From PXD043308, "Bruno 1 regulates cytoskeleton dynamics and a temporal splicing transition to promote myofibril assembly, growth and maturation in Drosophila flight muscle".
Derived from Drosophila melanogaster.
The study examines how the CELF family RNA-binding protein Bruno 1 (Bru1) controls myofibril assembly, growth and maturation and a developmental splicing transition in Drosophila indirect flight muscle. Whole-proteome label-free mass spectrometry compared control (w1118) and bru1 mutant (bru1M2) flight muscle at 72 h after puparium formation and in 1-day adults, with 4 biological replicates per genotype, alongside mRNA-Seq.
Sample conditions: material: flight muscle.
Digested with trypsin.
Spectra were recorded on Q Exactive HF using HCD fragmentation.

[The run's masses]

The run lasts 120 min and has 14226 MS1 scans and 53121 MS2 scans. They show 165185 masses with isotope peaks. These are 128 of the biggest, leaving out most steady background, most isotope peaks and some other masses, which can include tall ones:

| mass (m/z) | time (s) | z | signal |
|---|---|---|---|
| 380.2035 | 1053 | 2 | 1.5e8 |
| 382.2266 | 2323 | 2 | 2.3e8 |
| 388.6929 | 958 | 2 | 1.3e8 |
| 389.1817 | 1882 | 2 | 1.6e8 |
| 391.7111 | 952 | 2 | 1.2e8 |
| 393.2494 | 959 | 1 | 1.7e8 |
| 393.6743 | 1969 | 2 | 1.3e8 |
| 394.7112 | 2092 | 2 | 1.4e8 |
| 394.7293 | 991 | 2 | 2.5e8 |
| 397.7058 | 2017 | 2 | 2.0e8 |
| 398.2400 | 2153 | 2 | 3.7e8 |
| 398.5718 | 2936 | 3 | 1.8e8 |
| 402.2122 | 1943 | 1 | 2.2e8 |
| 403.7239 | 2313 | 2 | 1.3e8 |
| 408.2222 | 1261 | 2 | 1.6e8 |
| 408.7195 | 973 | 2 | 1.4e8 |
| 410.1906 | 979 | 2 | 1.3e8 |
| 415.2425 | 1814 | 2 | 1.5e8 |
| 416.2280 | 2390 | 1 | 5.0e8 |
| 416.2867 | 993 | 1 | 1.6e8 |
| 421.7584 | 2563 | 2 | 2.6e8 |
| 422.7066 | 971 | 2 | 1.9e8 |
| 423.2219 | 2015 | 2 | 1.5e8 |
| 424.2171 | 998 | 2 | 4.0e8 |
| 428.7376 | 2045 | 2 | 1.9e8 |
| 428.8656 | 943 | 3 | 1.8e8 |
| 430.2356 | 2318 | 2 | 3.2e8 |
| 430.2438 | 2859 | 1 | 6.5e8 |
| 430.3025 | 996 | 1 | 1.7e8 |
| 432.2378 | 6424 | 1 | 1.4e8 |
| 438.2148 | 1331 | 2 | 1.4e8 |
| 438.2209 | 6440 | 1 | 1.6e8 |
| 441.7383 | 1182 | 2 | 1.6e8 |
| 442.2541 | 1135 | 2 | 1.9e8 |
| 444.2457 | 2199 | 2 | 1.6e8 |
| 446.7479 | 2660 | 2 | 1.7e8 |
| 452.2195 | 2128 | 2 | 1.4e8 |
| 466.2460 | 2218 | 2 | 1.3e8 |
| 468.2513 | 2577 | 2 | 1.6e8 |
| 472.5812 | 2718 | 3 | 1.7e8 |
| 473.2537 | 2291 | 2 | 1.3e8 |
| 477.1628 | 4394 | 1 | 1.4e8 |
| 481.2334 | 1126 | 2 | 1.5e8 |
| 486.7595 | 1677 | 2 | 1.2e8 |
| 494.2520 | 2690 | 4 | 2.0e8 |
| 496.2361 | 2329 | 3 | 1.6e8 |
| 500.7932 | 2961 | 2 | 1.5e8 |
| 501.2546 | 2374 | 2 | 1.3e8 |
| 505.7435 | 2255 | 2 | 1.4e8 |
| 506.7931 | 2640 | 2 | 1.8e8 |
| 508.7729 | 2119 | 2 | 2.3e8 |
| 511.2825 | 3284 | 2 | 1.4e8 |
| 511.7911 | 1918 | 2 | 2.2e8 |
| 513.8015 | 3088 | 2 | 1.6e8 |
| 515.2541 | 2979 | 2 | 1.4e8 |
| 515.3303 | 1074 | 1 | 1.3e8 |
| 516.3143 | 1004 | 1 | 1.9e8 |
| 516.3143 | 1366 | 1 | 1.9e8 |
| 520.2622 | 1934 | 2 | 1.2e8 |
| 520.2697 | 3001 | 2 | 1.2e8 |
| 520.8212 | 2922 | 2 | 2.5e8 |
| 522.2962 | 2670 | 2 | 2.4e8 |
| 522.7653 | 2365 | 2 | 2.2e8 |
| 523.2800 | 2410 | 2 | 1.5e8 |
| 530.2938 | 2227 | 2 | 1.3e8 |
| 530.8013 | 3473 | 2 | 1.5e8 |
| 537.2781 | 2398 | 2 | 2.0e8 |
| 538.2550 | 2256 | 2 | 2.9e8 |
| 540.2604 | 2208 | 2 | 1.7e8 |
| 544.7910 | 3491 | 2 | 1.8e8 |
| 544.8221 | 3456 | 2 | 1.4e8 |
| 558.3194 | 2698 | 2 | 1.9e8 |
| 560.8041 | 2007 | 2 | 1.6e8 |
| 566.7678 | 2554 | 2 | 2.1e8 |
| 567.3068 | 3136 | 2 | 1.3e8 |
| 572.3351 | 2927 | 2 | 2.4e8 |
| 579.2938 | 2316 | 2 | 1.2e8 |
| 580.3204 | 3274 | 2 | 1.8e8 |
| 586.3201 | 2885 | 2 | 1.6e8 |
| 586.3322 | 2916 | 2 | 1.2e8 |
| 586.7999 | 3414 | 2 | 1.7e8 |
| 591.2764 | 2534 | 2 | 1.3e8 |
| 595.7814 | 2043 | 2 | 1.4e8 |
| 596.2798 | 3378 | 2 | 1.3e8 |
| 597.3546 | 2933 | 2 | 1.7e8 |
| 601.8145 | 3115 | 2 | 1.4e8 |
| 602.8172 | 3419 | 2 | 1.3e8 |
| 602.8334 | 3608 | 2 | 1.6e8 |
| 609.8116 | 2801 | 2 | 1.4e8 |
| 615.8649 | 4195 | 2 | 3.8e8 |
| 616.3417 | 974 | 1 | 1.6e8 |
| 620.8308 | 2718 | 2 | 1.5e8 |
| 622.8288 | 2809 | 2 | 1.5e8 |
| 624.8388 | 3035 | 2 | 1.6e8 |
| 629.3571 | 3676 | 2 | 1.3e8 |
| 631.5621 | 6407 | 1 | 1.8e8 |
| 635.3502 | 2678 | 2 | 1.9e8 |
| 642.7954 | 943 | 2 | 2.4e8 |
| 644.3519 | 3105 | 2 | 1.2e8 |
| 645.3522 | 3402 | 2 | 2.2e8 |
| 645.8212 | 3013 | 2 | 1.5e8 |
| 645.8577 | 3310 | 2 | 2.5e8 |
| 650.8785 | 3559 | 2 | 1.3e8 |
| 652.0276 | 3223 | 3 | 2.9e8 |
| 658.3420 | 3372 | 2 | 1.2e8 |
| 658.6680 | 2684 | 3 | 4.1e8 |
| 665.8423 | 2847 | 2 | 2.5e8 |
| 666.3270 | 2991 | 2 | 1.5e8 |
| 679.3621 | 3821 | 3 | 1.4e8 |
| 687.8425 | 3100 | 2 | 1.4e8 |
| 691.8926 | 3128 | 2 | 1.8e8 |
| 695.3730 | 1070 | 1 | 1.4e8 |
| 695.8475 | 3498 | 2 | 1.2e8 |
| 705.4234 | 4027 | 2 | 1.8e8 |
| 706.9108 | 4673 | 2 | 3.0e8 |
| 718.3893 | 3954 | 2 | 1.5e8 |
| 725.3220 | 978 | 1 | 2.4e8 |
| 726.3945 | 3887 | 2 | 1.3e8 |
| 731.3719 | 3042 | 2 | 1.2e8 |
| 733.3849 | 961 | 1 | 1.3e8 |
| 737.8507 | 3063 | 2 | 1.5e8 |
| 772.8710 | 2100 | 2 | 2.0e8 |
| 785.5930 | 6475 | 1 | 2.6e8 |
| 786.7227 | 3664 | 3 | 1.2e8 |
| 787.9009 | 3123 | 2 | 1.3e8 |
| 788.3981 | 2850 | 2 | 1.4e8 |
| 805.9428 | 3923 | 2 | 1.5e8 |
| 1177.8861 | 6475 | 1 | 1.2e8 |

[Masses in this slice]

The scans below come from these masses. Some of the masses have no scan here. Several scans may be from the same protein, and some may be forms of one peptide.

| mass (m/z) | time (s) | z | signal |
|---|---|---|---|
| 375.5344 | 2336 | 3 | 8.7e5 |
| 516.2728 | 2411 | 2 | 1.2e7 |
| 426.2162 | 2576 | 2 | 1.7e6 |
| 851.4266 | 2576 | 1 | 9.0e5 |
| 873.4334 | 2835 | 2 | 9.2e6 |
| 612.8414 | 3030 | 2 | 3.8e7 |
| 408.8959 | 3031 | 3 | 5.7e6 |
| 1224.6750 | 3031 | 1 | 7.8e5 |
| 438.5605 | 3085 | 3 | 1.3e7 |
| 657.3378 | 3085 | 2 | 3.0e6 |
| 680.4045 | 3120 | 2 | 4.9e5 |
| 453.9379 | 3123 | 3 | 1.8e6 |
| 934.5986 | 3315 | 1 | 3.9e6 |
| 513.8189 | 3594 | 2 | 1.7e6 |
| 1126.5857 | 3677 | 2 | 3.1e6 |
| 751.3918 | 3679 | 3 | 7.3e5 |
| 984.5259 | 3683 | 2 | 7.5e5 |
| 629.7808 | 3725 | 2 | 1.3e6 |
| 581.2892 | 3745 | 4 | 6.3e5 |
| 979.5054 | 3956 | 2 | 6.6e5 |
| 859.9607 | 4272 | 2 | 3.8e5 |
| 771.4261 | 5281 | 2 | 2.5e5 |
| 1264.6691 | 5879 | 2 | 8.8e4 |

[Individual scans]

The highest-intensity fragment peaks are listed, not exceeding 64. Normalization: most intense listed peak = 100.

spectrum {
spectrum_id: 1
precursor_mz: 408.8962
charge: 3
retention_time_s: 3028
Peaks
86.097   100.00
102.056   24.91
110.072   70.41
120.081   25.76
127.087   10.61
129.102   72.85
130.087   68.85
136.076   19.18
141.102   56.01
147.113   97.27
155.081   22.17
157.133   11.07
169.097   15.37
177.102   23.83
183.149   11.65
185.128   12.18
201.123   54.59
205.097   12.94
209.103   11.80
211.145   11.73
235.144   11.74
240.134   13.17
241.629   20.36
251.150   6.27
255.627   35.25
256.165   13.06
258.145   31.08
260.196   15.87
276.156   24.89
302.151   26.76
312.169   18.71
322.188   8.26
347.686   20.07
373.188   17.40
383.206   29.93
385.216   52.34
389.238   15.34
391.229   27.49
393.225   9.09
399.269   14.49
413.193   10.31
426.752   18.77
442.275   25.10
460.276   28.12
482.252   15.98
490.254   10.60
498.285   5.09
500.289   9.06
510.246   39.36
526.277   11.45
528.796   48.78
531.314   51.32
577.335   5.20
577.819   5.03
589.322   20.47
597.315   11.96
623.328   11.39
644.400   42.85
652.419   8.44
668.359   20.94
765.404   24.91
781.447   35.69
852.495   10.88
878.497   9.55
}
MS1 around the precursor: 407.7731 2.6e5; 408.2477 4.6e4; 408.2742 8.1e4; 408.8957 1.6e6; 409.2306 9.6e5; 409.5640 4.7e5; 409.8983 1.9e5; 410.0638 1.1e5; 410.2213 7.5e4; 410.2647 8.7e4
Possible sequences:
1. APGFAHLAALEK (0.99)
Labelled peaks: 147.113 is y1, 276.156 is y2, 389.238 is y3, 460.276 is y4, 531.314 is y5, 644.400 is y6, 781.447 is y7, 391.229 is y7²⁺, 852.495 is y8, 426.752 is y8²⁺, 500.289 is y9²⁺, 528.796 is y10²⁺, 385.216 is y11³⁺, 169.097 is b2, 373.188 is b4, 347.686 is b7²⁺, 765.404 is b8, 383.206 is b8²⁺, 129.102 is y1-H2O, 130.087 is y1-NH3, 258.145 is y2-H2O, 141.102 is a2, 127.087 is int(PG-CO), 155.081 is int(PG), 157.133 is int(LA-CO), 177.102 is int(GF-CO), 185.128 is int(LA), 205.097 is int(GF), 209.103 is int(AH), 251.150 is int(HL), 256.165 is int(LAA), 302.151 is int(PGF), 322.188 is int(AHL), 393.225 is int(AHLA), 413.193 is int(GFAH), 510.246 is int(PGFAH), 623.328 is int(PGFAHL), 86.097 is L/I immonium, 102.056 is E immonium, 110.072 is H immonium, 120.081 is F immonium

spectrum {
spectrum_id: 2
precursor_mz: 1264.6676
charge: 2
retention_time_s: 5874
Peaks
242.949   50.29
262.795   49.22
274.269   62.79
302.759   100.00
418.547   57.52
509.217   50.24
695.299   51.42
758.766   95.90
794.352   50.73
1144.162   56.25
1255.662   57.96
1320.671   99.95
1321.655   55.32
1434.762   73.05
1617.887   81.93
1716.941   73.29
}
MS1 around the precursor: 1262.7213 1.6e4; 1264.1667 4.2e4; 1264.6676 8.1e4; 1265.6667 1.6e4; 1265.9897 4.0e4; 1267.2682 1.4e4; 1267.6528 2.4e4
Possible sequences:
1. QHM(+15.99)LADVVAIIGTLDVVFGEIDR via the M+1 peak (0.60)
Labelled peaks: 1320.671 is y12, 1617.887 is y15, 1716.941 is y16, 509.217 is b4-NH3, 794.352 is b7-NH3, 1255.662 is precursor-NH3²⁺

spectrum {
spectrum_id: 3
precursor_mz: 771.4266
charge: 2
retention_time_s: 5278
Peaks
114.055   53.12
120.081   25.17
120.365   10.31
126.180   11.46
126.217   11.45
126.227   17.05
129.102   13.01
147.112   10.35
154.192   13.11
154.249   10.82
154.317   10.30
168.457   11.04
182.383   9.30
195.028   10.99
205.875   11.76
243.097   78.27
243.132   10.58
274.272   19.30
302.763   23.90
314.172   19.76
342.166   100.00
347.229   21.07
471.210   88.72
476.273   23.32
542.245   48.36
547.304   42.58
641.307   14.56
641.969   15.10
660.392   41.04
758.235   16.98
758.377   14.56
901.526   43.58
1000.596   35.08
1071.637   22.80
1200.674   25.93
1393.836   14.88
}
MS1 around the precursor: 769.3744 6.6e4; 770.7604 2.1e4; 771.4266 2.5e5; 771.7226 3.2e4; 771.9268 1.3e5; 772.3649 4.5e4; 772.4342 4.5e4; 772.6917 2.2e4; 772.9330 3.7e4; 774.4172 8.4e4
Possible sequences:
1. (+42.01)-AEVEAVQIIAESLK (0.99)
Labelled peaks: 147.112 is y1, 347.229 is y3, 476.273 is y4, 547.304 is y5, 660.392 is y6, 901.526 is y8, 1000.596 is y9, 1071.637 is y10, 1200.674 is y11, 114.055 is b1, 243.097 is b2, 342.166 is b3, 471.210 is b4, 542.245 is b5, 641.307 is b6, 129.102 is y1-H2O, 314.172 is a3

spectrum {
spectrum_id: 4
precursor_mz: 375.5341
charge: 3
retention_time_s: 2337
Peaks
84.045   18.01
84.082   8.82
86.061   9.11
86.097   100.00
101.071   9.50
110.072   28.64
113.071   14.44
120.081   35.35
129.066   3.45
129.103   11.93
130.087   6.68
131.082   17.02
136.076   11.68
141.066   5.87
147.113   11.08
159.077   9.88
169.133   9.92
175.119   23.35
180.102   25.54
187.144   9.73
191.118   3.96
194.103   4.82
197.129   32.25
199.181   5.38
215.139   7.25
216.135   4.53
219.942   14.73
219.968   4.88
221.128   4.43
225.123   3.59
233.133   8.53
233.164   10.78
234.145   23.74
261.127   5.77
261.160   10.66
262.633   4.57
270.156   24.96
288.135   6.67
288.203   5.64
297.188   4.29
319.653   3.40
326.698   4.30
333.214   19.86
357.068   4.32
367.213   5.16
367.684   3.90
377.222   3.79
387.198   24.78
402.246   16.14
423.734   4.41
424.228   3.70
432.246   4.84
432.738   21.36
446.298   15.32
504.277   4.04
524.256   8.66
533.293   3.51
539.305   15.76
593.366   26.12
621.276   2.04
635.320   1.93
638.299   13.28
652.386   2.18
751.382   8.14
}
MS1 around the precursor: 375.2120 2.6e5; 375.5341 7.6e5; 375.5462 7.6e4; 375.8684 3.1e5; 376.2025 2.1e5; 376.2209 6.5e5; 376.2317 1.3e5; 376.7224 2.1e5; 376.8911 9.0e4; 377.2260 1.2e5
Possible sequences:
1. IM(+15.99)LLNHPDR (0.99)
Labelled peaks: 175.119 is y1, 387.198 is y3, 194.103 is y3²⁺, 524.256 is y4, 262.633 is y4²⁺, 638.299 is y5, 319.653 is y5²⁺, 751.382 is y6, 432.738 is y7²⁺, 261.127 is b2, 621.276 is y5-NH3, 367.684 is y6-NH3²⁺, 423.734 is y7-H2O²⁺, 424.228 is y7-NH3²⁺, 197.129 is b2-CH4SO, 233.133 is a2, 86.097 is L/I immonium, 110.072 is H immonium

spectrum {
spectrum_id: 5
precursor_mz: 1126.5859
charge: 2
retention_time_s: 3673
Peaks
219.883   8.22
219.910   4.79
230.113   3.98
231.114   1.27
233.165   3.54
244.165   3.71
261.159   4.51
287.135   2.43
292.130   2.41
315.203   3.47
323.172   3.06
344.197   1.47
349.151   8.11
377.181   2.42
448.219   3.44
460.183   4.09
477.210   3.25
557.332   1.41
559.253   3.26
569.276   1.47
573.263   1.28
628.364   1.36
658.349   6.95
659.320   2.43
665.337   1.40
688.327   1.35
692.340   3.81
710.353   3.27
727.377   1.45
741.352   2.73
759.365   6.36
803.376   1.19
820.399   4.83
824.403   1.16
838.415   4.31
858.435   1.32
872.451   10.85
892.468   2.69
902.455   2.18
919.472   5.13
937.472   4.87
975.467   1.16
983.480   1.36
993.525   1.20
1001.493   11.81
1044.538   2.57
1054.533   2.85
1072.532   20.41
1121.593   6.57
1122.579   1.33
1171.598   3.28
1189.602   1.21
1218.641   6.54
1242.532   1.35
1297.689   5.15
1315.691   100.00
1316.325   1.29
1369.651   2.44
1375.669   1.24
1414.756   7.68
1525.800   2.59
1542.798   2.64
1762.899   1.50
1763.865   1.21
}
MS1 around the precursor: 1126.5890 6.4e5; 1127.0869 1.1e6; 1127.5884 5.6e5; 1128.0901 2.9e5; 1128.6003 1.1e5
Possible sequences:
1. LFTQGYQVPPGATYTAIEAPK (0.99)
Labelled peaks: 244.165 is y2, 315.203 is y3, 557.332 is y5, 628.364 is y6, 892.468 is y8, 993.525 is y9, 1121.593 is y11, 1218.641 is y12, 1315.691 is y13, 658.349 is y13²⁺, 1414.756 is y14, 1542.798 is y15, 1762.899 is y17, 261.159 is b2, 710.353 is b6, 838.415 is b7, 937.472 is b8, 1297.689 is y13-H2O, 1525.800 is y15-NH3, 344.197 is b3-H2O, 692.340 is b6-H2O, 820.399 is b7-H2O, 919.472 is b8-H2O, 1171.598 is b11-NH3, 233.165 is a2, 230.113 is int(TQ), 287.135 is int(TQG), 292.130 is int(YQ), 323.172 is int(PPGA), 349.151 is int(QGY), 377.181 is int(FTQ), 448.219 is int(GYQV), 477.210 is int(QGYQ)

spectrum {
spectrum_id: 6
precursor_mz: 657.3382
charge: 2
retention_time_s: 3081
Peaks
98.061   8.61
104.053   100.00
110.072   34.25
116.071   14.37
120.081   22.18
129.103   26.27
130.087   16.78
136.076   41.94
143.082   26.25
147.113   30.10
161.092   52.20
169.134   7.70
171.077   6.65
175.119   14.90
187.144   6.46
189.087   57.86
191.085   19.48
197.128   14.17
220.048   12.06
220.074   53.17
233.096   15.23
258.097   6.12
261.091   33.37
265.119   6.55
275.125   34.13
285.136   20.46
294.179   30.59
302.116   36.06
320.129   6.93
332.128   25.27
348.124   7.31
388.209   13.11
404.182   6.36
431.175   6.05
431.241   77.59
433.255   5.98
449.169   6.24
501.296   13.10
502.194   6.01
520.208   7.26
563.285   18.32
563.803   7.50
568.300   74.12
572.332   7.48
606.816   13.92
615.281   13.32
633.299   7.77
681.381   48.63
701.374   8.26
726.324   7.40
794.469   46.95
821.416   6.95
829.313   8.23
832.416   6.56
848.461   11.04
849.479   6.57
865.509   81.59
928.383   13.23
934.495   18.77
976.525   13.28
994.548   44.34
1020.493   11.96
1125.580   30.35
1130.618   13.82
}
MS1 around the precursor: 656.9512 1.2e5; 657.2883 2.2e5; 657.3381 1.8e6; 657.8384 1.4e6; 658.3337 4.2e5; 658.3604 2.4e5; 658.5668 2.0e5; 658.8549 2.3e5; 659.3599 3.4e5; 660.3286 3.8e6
Possible sequences:
1. TSMEALIHHFK (0.99)
Labelled peaks: 147.113 is y1, 294.179 is y2, 431.241 is y3, 568.300 is y4, 681.381 is y5, 794.469 is y6, 865.509 is y7, 433.255 is y7²⁺, 994.548 is y8, 1125.580 is y9, 606.816 is y10²⁺, 189.087 is b2, 320.129 is b3, 449.169 is b4, 520.208 is b5, 633.299 is b6, 1020.493 is b9, 129.103 is y1-H2O, 130.087 is y1-NH3, 976.525 is y8-H2O, 171.077 is b2-H2O, 302.116 is b3-H2O, 502.194 is b5-H2O, 615.281 is b6-H2O, 161.092 is a2, 233.096 is int(ME-CO), 261.091 is int(ME), 275.125 is int(HH), 285.136 is int(HF), 332.128 is int(MEA), 348.124 is int(SME), 388.209 is int(IHH), 501.296 is int(LIHH), 104.053 is M immonium, 110.072 is H immonium, 120.081 is F immonium

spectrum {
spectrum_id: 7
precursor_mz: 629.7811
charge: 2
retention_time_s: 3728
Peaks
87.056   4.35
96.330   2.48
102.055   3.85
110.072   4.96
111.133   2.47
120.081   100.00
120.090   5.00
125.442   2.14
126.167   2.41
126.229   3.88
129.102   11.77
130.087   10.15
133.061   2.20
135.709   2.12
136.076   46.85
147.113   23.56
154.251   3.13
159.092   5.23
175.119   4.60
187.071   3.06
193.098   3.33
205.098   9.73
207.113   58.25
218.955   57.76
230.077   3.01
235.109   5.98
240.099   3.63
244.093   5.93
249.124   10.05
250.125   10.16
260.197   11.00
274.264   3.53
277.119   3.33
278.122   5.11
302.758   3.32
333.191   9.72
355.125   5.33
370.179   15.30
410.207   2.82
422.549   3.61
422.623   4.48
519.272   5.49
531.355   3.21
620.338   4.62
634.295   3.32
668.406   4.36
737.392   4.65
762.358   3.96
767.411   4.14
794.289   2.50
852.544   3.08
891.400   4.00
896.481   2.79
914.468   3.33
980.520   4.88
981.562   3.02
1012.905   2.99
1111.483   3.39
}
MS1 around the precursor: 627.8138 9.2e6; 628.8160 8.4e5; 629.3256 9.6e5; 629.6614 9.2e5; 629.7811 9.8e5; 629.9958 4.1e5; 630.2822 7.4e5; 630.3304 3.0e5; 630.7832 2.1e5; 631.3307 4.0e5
Possible sequences:
1. FGYEQDWWK (0.99)
Labelled peaks: 147.113 is y1, 333.191 is y2, 519.272 is y3, 634.295 is y4, 762.358 is y5, 891.400 is y6, 1111.483 is y8, 205.098 is b2, 129.102 is y1-H2O, 130.087 is y1-NH3, 244.093 is int(QD), 102.055 is E immonium, 120.081 is F immonium, 136.076 is Y immonium, 159.092 is W immonium

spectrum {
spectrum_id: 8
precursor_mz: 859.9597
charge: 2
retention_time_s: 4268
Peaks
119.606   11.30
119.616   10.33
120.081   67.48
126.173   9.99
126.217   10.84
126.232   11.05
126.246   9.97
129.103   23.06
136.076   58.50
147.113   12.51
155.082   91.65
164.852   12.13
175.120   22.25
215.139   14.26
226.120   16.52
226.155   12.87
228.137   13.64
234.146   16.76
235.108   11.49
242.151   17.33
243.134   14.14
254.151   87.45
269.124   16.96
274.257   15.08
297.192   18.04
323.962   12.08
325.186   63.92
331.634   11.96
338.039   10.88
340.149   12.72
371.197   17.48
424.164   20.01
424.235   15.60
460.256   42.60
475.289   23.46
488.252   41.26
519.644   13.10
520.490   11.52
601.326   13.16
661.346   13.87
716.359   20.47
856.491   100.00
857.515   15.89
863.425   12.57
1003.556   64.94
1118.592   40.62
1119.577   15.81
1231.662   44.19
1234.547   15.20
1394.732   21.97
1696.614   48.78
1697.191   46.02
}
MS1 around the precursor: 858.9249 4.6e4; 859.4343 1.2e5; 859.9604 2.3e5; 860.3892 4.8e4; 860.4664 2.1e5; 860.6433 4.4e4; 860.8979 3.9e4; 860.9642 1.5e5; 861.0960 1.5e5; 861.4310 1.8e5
Possible sequences:
1. PGVAYLDFPGNILQSK (0.99)
Labelled peaks: 147.113 is y1, 234.146 is y2, 475.289 is y4, 856.491 is y8, 1003.556 is y9, 1118.592 is y10, 1231.662 is y11, 1394.732 is y12, 155.082 is b2, 254.151 is b3, 325.186 is b4, 488.252 is b5, 601.326 is b6, 716.359 is b7, 863.425 is b8, 129.103 is y1-H2O, 226.155 is a3, 297.192 is a4, 460.256 is a5, 235.108 is int(AY), 242.151 is int(LQ), 269.124 is int(PGN), 120.081 is F immonium, 136.076 is Y immonium

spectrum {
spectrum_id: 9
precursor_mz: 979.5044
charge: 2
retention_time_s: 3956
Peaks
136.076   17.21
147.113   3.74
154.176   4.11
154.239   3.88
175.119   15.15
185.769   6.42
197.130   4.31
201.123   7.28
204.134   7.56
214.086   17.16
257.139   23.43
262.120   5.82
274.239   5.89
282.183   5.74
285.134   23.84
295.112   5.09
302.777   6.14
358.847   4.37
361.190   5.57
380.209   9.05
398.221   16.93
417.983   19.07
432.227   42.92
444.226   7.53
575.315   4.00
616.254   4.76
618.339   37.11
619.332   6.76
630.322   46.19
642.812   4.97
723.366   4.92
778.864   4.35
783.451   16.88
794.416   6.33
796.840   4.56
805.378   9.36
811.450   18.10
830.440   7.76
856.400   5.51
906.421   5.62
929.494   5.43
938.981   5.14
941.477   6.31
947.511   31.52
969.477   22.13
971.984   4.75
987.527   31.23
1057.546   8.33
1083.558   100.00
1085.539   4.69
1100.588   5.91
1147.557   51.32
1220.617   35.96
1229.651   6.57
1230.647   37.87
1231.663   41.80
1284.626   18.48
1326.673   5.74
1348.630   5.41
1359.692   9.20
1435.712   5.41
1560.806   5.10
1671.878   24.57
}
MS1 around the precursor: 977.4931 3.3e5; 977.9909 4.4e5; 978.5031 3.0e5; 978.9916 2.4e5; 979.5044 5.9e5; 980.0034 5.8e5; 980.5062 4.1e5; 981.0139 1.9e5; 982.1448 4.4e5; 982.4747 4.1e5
Possible sequences:
1. HFIENTNLPFLPTPMGK via the M+2 peak (0.90)
Labelled peaks: 147.113 is y1, 204.134 is y2, 432.227 is y4, 630.322 is y6, 987.527 is y9, 1671.878 is y15, 285.134 is b2, 398.221 is b3, 856.400 is b7, 969.477 is b8, 1326.673 is b11, 380.209 is b3-H2O, 257.139 is a2, 941.477 is a8

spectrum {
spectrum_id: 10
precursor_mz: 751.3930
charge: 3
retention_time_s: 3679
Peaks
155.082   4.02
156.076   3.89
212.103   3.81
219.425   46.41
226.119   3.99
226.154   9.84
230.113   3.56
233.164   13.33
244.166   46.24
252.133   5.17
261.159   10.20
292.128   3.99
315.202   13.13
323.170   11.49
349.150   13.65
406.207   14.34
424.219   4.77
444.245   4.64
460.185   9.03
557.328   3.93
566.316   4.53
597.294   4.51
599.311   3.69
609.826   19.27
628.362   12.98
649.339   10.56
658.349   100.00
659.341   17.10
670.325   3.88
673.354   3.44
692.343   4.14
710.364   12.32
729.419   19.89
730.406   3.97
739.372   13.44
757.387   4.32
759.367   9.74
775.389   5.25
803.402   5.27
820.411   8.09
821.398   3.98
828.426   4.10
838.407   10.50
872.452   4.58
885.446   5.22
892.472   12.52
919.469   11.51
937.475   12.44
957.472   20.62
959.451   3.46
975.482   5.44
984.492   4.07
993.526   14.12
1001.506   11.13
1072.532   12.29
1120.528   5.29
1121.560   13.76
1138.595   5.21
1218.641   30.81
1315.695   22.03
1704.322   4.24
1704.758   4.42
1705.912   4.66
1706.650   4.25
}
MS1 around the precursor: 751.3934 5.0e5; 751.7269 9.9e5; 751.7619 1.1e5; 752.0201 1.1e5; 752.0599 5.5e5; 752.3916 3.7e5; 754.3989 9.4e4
The same neutral mass as scan 5, in a different charge state and at about the same time. Recurring here: scan 5's y3, y5, y6, y8, y9, y12, y13 and y13²⁺.
Possible sequences:
1. LFTQGYQVPPGATYTAIEAPK (0.99)
Labelled peaks: 244.166 is y2, 315.202 is y3, 444.245 is y4, 557.328 is y5, 628.362 is y6, 729.419 is y7, 892.472 is y8, 993.526 is y9, 1218.641 is y12, 609.826 is y12²⁺, 1315.695 is y13, 658.349 is y13²⁺, 1705.912 is y16, 261.159 is b2, 710.364 is b6, 838.407 is b7, 937.475 is b8, 226.154 is y2-H2O, 649.339 is y13-H2O²⁺, 692.343 is b6-H2O, 820.411 is b7-H2O, 821.398 is b7-NH3, 919.469 is b8-H2O, 233.164 is a2, 155.082 is int(PG), 212.103 is int(TQ-H2O), 226.119 is int(PGA), 230.113 is int(TQ), 252.133 is int(PPG), 292.128 is int(YQ), 323.170 is int(PPGA), 349.150 is int(QGY), 424.219 is int(PPGAT)

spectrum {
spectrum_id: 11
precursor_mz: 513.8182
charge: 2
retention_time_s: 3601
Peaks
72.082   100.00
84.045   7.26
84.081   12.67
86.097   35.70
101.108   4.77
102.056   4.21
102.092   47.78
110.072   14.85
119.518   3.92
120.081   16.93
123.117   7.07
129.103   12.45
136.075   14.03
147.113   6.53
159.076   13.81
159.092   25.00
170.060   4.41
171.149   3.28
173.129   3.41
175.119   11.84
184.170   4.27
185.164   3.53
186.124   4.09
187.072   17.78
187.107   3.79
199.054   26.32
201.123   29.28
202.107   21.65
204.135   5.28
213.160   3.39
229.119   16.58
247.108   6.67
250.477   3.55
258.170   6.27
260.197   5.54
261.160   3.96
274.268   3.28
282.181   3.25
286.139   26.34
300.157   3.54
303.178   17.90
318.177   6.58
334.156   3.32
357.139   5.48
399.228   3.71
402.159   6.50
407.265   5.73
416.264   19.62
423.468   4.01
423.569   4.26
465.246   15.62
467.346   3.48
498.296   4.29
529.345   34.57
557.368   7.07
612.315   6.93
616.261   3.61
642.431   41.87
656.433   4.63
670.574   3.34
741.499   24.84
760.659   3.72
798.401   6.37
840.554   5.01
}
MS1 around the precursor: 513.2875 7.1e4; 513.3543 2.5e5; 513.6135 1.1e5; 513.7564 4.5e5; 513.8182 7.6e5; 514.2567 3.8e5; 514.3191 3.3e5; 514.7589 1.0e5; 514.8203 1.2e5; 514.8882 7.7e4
Possible sequences:
1. ADVVLLLGAR (0.99)
Labelled peaks: 175.119 is y1, 303.178 is y3, 416.264 is y4, 529.345 is y5, 642.431 is y6, 741.499 is y7, 840.554 is y8, 187.072 is b2, 286.139 is b3, 498.296 is b5, 399.228 is y4-NH3, 159.076 is a2, 185.164 is int(VL-CO), 213.160 is int(VL), 72.082 is V immonium, 86.097 is L/I immonium

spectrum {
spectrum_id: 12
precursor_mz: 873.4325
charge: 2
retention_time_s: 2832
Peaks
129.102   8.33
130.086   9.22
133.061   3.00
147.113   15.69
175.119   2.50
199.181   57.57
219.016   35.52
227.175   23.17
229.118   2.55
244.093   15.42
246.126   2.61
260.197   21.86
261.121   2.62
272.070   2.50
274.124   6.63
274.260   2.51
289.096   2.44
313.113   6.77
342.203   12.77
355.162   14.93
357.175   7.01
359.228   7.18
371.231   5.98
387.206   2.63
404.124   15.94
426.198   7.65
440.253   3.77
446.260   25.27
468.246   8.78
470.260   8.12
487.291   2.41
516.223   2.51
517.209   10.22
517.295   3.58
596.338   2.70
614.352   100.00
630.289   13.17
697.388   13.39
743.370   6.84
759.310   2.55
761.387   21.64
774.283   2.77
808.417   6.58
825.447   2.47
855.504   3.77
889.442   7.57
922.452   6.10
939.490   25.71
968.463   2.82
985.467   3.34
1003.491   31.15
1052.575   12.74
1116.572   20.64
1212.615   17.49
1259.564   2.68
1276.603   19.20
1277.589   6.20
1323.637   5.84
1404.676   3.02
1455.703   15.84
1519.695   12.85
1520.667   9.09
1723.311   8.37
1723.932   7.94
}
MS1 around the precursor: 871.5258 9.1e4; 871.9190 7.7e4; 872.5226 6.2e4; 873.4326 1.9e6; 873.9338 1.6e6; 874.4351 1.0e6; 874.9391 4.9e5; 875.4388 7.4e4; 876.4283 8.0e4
Possible sequences:
1. IIDQC(+57.02)LNQM(+15.99)PAGEIK (0.99)
Labelled peaks: 147.113 is y1, 260.197 is y2, 446.260 is y4, 517.295 is y5, 614.352 is y6, 761.387 is y7, 889.442 is y8, 1003.491 is y9, 1116.572 is y10, 1276.603 is y11, 1404.676 is y12, 1519.695 is y13, 227.175 is b2, 342.203 is b3, 470.260 is b4, 630.289 is b5, 743.370 is b6, 985.467 is b8, 129.102 is y1-H2O, 130.086 is y1-NH3, 371.231 is y3-H2O, 596.338 is y6-H2O, 697.388 is y7-CH4SO, 825.447 is y8-CH4SO, 939.490 is y9-CH4SO, 1052.575 is y10-CH4SO, 1259.564 is y11-NH3, 968.463 is b8-NH3, 199.181 is a2, 229.118 is int(ID), 244.093 is int(DQ), 246.126 is int(C(+57.02)L-CO), 274.124 is int(C(+57.02)L), 289.096 is int(QC(+57.02)), 355.162 is int(PAGE), 357.175 is int(IDQ), 404.124 is int(DQC(+57.02)), 468.246 is int(PAGEI), 516.223 is int(QC(+57.02)LN), 517.209 is int(IDQC(+57.02))

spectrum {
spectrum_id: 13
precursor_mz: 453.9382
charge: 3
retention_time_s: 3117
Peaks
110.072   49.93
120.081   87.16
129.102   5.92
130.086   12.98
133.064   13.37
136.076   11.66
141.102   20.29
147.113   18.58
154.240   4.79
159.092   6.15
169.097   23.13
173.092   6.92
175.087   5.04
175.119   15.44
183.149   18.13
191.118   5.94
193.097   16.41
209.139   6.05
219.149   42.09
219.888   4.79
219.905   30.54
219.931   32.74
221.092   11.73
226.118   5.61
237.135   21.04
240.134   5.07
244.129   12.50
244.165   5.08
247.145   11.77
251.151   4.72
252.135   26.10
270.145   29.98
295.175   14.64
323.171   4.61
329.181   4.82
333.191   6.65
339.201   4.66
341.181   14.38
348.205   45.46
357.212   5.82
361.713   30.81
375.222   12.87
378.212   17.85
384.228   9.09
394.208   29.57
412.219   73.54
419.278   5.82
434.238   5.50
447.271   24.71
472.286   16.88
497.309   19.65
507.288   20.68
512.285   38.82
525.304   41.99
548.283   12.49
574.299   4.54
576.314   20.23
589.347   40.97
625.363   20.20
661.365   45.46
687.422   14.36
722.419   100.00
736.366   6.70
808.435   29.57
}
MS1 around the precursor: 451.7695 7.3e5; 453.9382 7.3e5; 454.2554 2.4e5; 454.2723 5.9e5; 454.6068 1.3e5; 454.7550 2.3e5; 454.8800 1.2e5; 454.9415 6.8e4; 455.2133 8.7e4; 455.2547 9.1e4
Possible sequences:
1. PATAALIPLHVEK (0.99)
Labelled peaks: 147.113 is y1, 375.222 is y3, 512.285 is y4, 625.363 is y5, 722.419 is y6, 361.713 is y6²⁺, 169.097 is b2, 270.145 is b3, 341.181 is b4, 412.219 is b5, 525.304 is b6, 129.102 is y1-H2O, 130.086 is y1-NH3, 357.212 is y3-H2O, 252.135 is b3-H2O, 323.171 is b4-H2O, 394.208 is b5-H2O, 507.288 is b6-H2O, 141.102 is a2, 497.309 is a6, 173.092 is int(AT), 209.139 is int(HV-CO), 226.118 is int(ATA-H2O), 237.135 is int(HV), 244.129 is int(ATA), 251.151 is int(LH), 348.205 is int(PLH), 447.271 is int(PLHV), 576.314 is int(PLHVE), 110.072 is H immonium

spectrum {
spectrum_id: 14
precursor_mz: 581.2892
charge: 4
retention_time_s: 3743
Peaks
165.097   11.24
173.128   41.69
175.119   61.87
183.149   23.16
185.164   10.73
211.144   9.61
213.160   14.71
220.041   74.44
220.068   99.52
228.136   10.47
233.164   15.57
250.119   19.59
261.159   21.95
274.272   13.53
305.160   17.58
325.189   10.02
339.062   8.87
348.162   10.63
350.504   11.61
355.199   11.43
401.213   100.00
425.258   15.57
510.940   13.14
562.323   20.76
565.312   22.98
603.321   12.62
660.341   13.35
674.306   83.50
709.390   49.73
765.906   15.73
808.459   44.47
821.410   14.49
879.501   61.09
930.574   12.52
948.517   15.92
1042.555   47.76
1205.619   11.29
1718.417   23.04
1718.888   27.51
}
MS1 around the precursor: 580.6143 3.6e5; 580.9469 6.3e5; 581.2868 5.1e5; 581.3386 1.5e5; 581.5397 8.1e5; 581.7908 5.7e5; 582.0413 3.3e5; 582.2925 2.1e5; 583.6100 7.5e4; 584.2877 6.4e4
Possible sequences:
1. M(+15.99)SLNTETPLNYYAVFHHLR (0.99)
Labelled peaks: 175.119 is y1, 425.258 is y3, 562.323 is y4, 709.390 is y5, 355.199 is y5²⁺, 808.459 is y6, 879.501 is y7, 1042.555 is y8, 1205.619 is y9, 603.321 is y9²⁺, 660.341 is y10²⁺, 348.162 is b3, 325.189 is int(PLN)

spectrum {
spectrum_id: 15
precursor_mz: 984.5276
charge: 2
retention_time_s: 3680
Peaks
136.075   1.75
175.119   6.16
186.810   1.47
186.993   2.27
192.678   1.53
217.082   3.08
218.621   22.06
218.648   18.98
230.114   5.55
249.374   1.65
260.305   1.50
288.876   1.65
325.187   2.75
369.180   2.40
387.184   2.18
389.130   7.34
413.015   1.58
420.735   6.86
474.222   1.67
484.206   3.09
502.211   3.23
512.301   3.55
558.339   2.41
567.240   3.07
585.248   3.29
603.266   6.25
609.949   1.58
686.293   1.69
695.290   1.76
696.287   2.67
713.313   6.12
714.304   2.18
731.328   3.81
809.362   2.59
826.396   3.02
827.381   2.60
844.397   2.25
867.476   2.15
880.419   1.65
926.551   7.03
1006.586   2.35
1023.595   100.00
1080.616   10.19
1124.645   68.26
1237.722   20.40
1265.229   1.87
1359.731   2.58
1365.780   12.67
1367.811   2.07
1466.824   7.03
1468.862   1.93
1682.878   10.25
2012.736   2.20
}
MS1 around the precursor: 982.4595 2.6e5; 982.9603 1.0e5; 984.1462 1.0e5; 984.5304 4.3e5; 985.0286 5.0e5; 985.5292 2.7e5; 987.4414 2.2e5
Possible sequences:
1. SEGDLTQITPPSALGVQVR (0.99)
Labelled peaks: 175.119 is y1, 558.339 is y5, 926.551 is y9, 1023.595 is y10, 512.301 is y10²⁺, 1124.645 is y11, 1237.722 is y12, 1365.780 is y13, 1466.824 is y14, 217.082 is b2, 389.130 is b4, 502.211 is b5, 603.266 is b6, 731.328 is b7, 844.397 is b8, 1006.586 is y10-NH3, 867.476 is y17-H2O²⁺, 484.206 is b5-H2O, 585.248 is b6-H2O, 713.313 is b7-H2O, 714.304 is b7-NH3, 826.396 is b8-H2O, 827.381 is b8-NH3, 474.222 is a5, 230.114 is int(TQ), 387.184 is int(GDLT)

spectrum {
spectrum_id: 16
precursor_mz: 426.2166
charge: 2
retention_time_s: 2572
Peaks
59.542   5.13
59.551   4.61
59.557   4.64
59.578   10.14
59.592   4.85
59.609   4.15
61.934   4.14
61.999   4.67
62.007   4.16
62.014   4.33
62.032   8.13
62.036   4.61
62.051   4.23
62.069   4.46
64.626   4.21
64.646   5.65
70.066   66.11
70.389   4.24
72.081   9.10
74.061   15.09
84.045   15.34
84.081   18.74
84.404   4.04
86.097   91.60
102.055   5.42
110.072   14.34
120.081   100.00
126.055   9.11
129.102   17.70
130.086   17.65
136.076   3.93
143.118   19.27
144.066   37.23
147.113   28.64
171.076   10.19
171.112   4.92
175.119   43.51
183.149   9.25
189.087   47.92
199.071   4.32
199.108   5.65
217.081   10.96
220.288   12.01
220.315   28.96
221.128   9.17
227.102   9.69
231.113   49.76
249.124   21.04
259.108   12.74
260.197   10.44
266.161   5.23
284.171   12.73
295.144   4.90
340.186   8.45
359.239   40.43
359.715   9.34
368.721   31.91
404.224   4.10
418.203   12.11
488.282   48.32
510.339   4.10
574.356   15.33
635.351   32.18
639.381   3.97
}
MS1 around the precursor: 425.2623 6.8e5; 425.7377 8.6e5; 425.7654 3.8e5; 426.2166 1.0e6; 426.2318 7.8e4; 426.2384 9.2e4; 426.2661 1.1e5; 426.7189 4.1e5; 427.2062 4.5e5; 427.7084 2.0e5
Possible sequences:
1. DTFEAIR (0.90)
Labelled peaks: 175.119 is y1, 359.239 is y3, 488.282 is y4, 635.351 is y5, 217.081 is b2, 199.071 is b2-H2O, 189.087 is a2, 74.061 is T immonium, 84.045 is E-H2O immonium, 86.097 is L/I immonium, 102.055 is E immonium, 120.081 is F immonium

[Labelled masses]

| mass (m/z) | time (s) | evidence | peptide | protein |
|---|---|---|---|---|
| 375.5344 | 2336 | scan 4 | IM(+15.99)LLNHPDR | Tim14 |
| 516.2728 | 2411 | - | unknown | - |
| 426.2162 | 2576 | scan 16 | DTFEAIR | Hacl |
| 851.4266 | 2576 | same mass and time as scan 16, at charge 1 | DTFEAIR | Hacl |
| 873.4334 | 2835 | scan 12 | IIDQC(+57.02)LNQM(+15.99)PAGEIK | ND-49 |
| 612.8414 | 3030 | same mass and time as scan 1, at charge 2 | APGFAHLAALEK | ND-49 |
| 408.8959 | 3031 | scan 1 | APGFAHLAALEK | ND-49 |
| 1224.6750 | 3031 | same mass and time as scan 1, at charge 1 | APGFAHLAALEK | ND-49 |
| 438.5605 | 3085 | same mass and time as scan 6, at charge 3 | TSMEALIHHFK | ND-49 |
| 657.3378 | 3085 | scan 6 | TSMEALIHHFK | ND-49 |
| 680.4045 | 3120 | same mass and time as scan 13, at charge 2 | PATAALIPLHVEK | Hacl |
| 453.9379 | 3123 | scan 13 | PATAALIPLHVEK | Hacl |
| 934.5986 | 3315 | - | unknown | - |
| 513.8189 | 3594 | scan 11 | ADVVLLLGAR | Hacl |
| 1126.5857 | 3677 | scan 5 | LFTQGYQVPPGATYTAIEAPK | ND-49 |
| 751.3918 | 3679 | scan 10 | LFTQGYQVPPGATYTAIEAPK | ND-49 |
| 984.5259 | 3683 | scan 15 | SEGDLTQITPPSALGVQVR | Hacl |
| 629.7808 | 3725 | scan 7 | FGYEQDWWK | Hacl |
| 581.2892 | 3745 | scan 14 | M(+15.99)SLNTETPLNYYAVFHHLR | Hacl |
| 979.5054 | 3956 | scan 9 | HFIENTNLPFLPTPMGK via the M+2 peak | Hacl |
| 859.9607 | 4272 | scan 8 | PGVAYLDFPGNILQSK | Hacl |
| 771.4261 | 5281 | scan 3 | (+42.01)-AEVEAVQIIAESLK | Hacl |
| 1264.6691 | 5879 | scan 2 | QHM(+15.99)LADVVAIIGTLDVVFGEIDR via the M+1 peak (uncertain) | ND-49, if the peptide is right |

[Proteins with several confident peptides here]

- Scans 1, 5, 6, 10 and 12: 4 peptides of Complex I-49kD (ND-49, Q9V4E0). These scans cover residues 348-362, 378-409 and 431-442 of its 468 residues. Scan 2 may belong here too.
- Scans 3, 7, 8, 9, 11, 13, 14, 15 and 16: 9 peptides of 2-hydroxyacyl-CoA lyase (Hacl, Q7K3B7). These scans cover residues 2-15, 131-143, 153-168, 225-241, 263-272, 333-341, 357-375 and 482-507 of its 568 residues.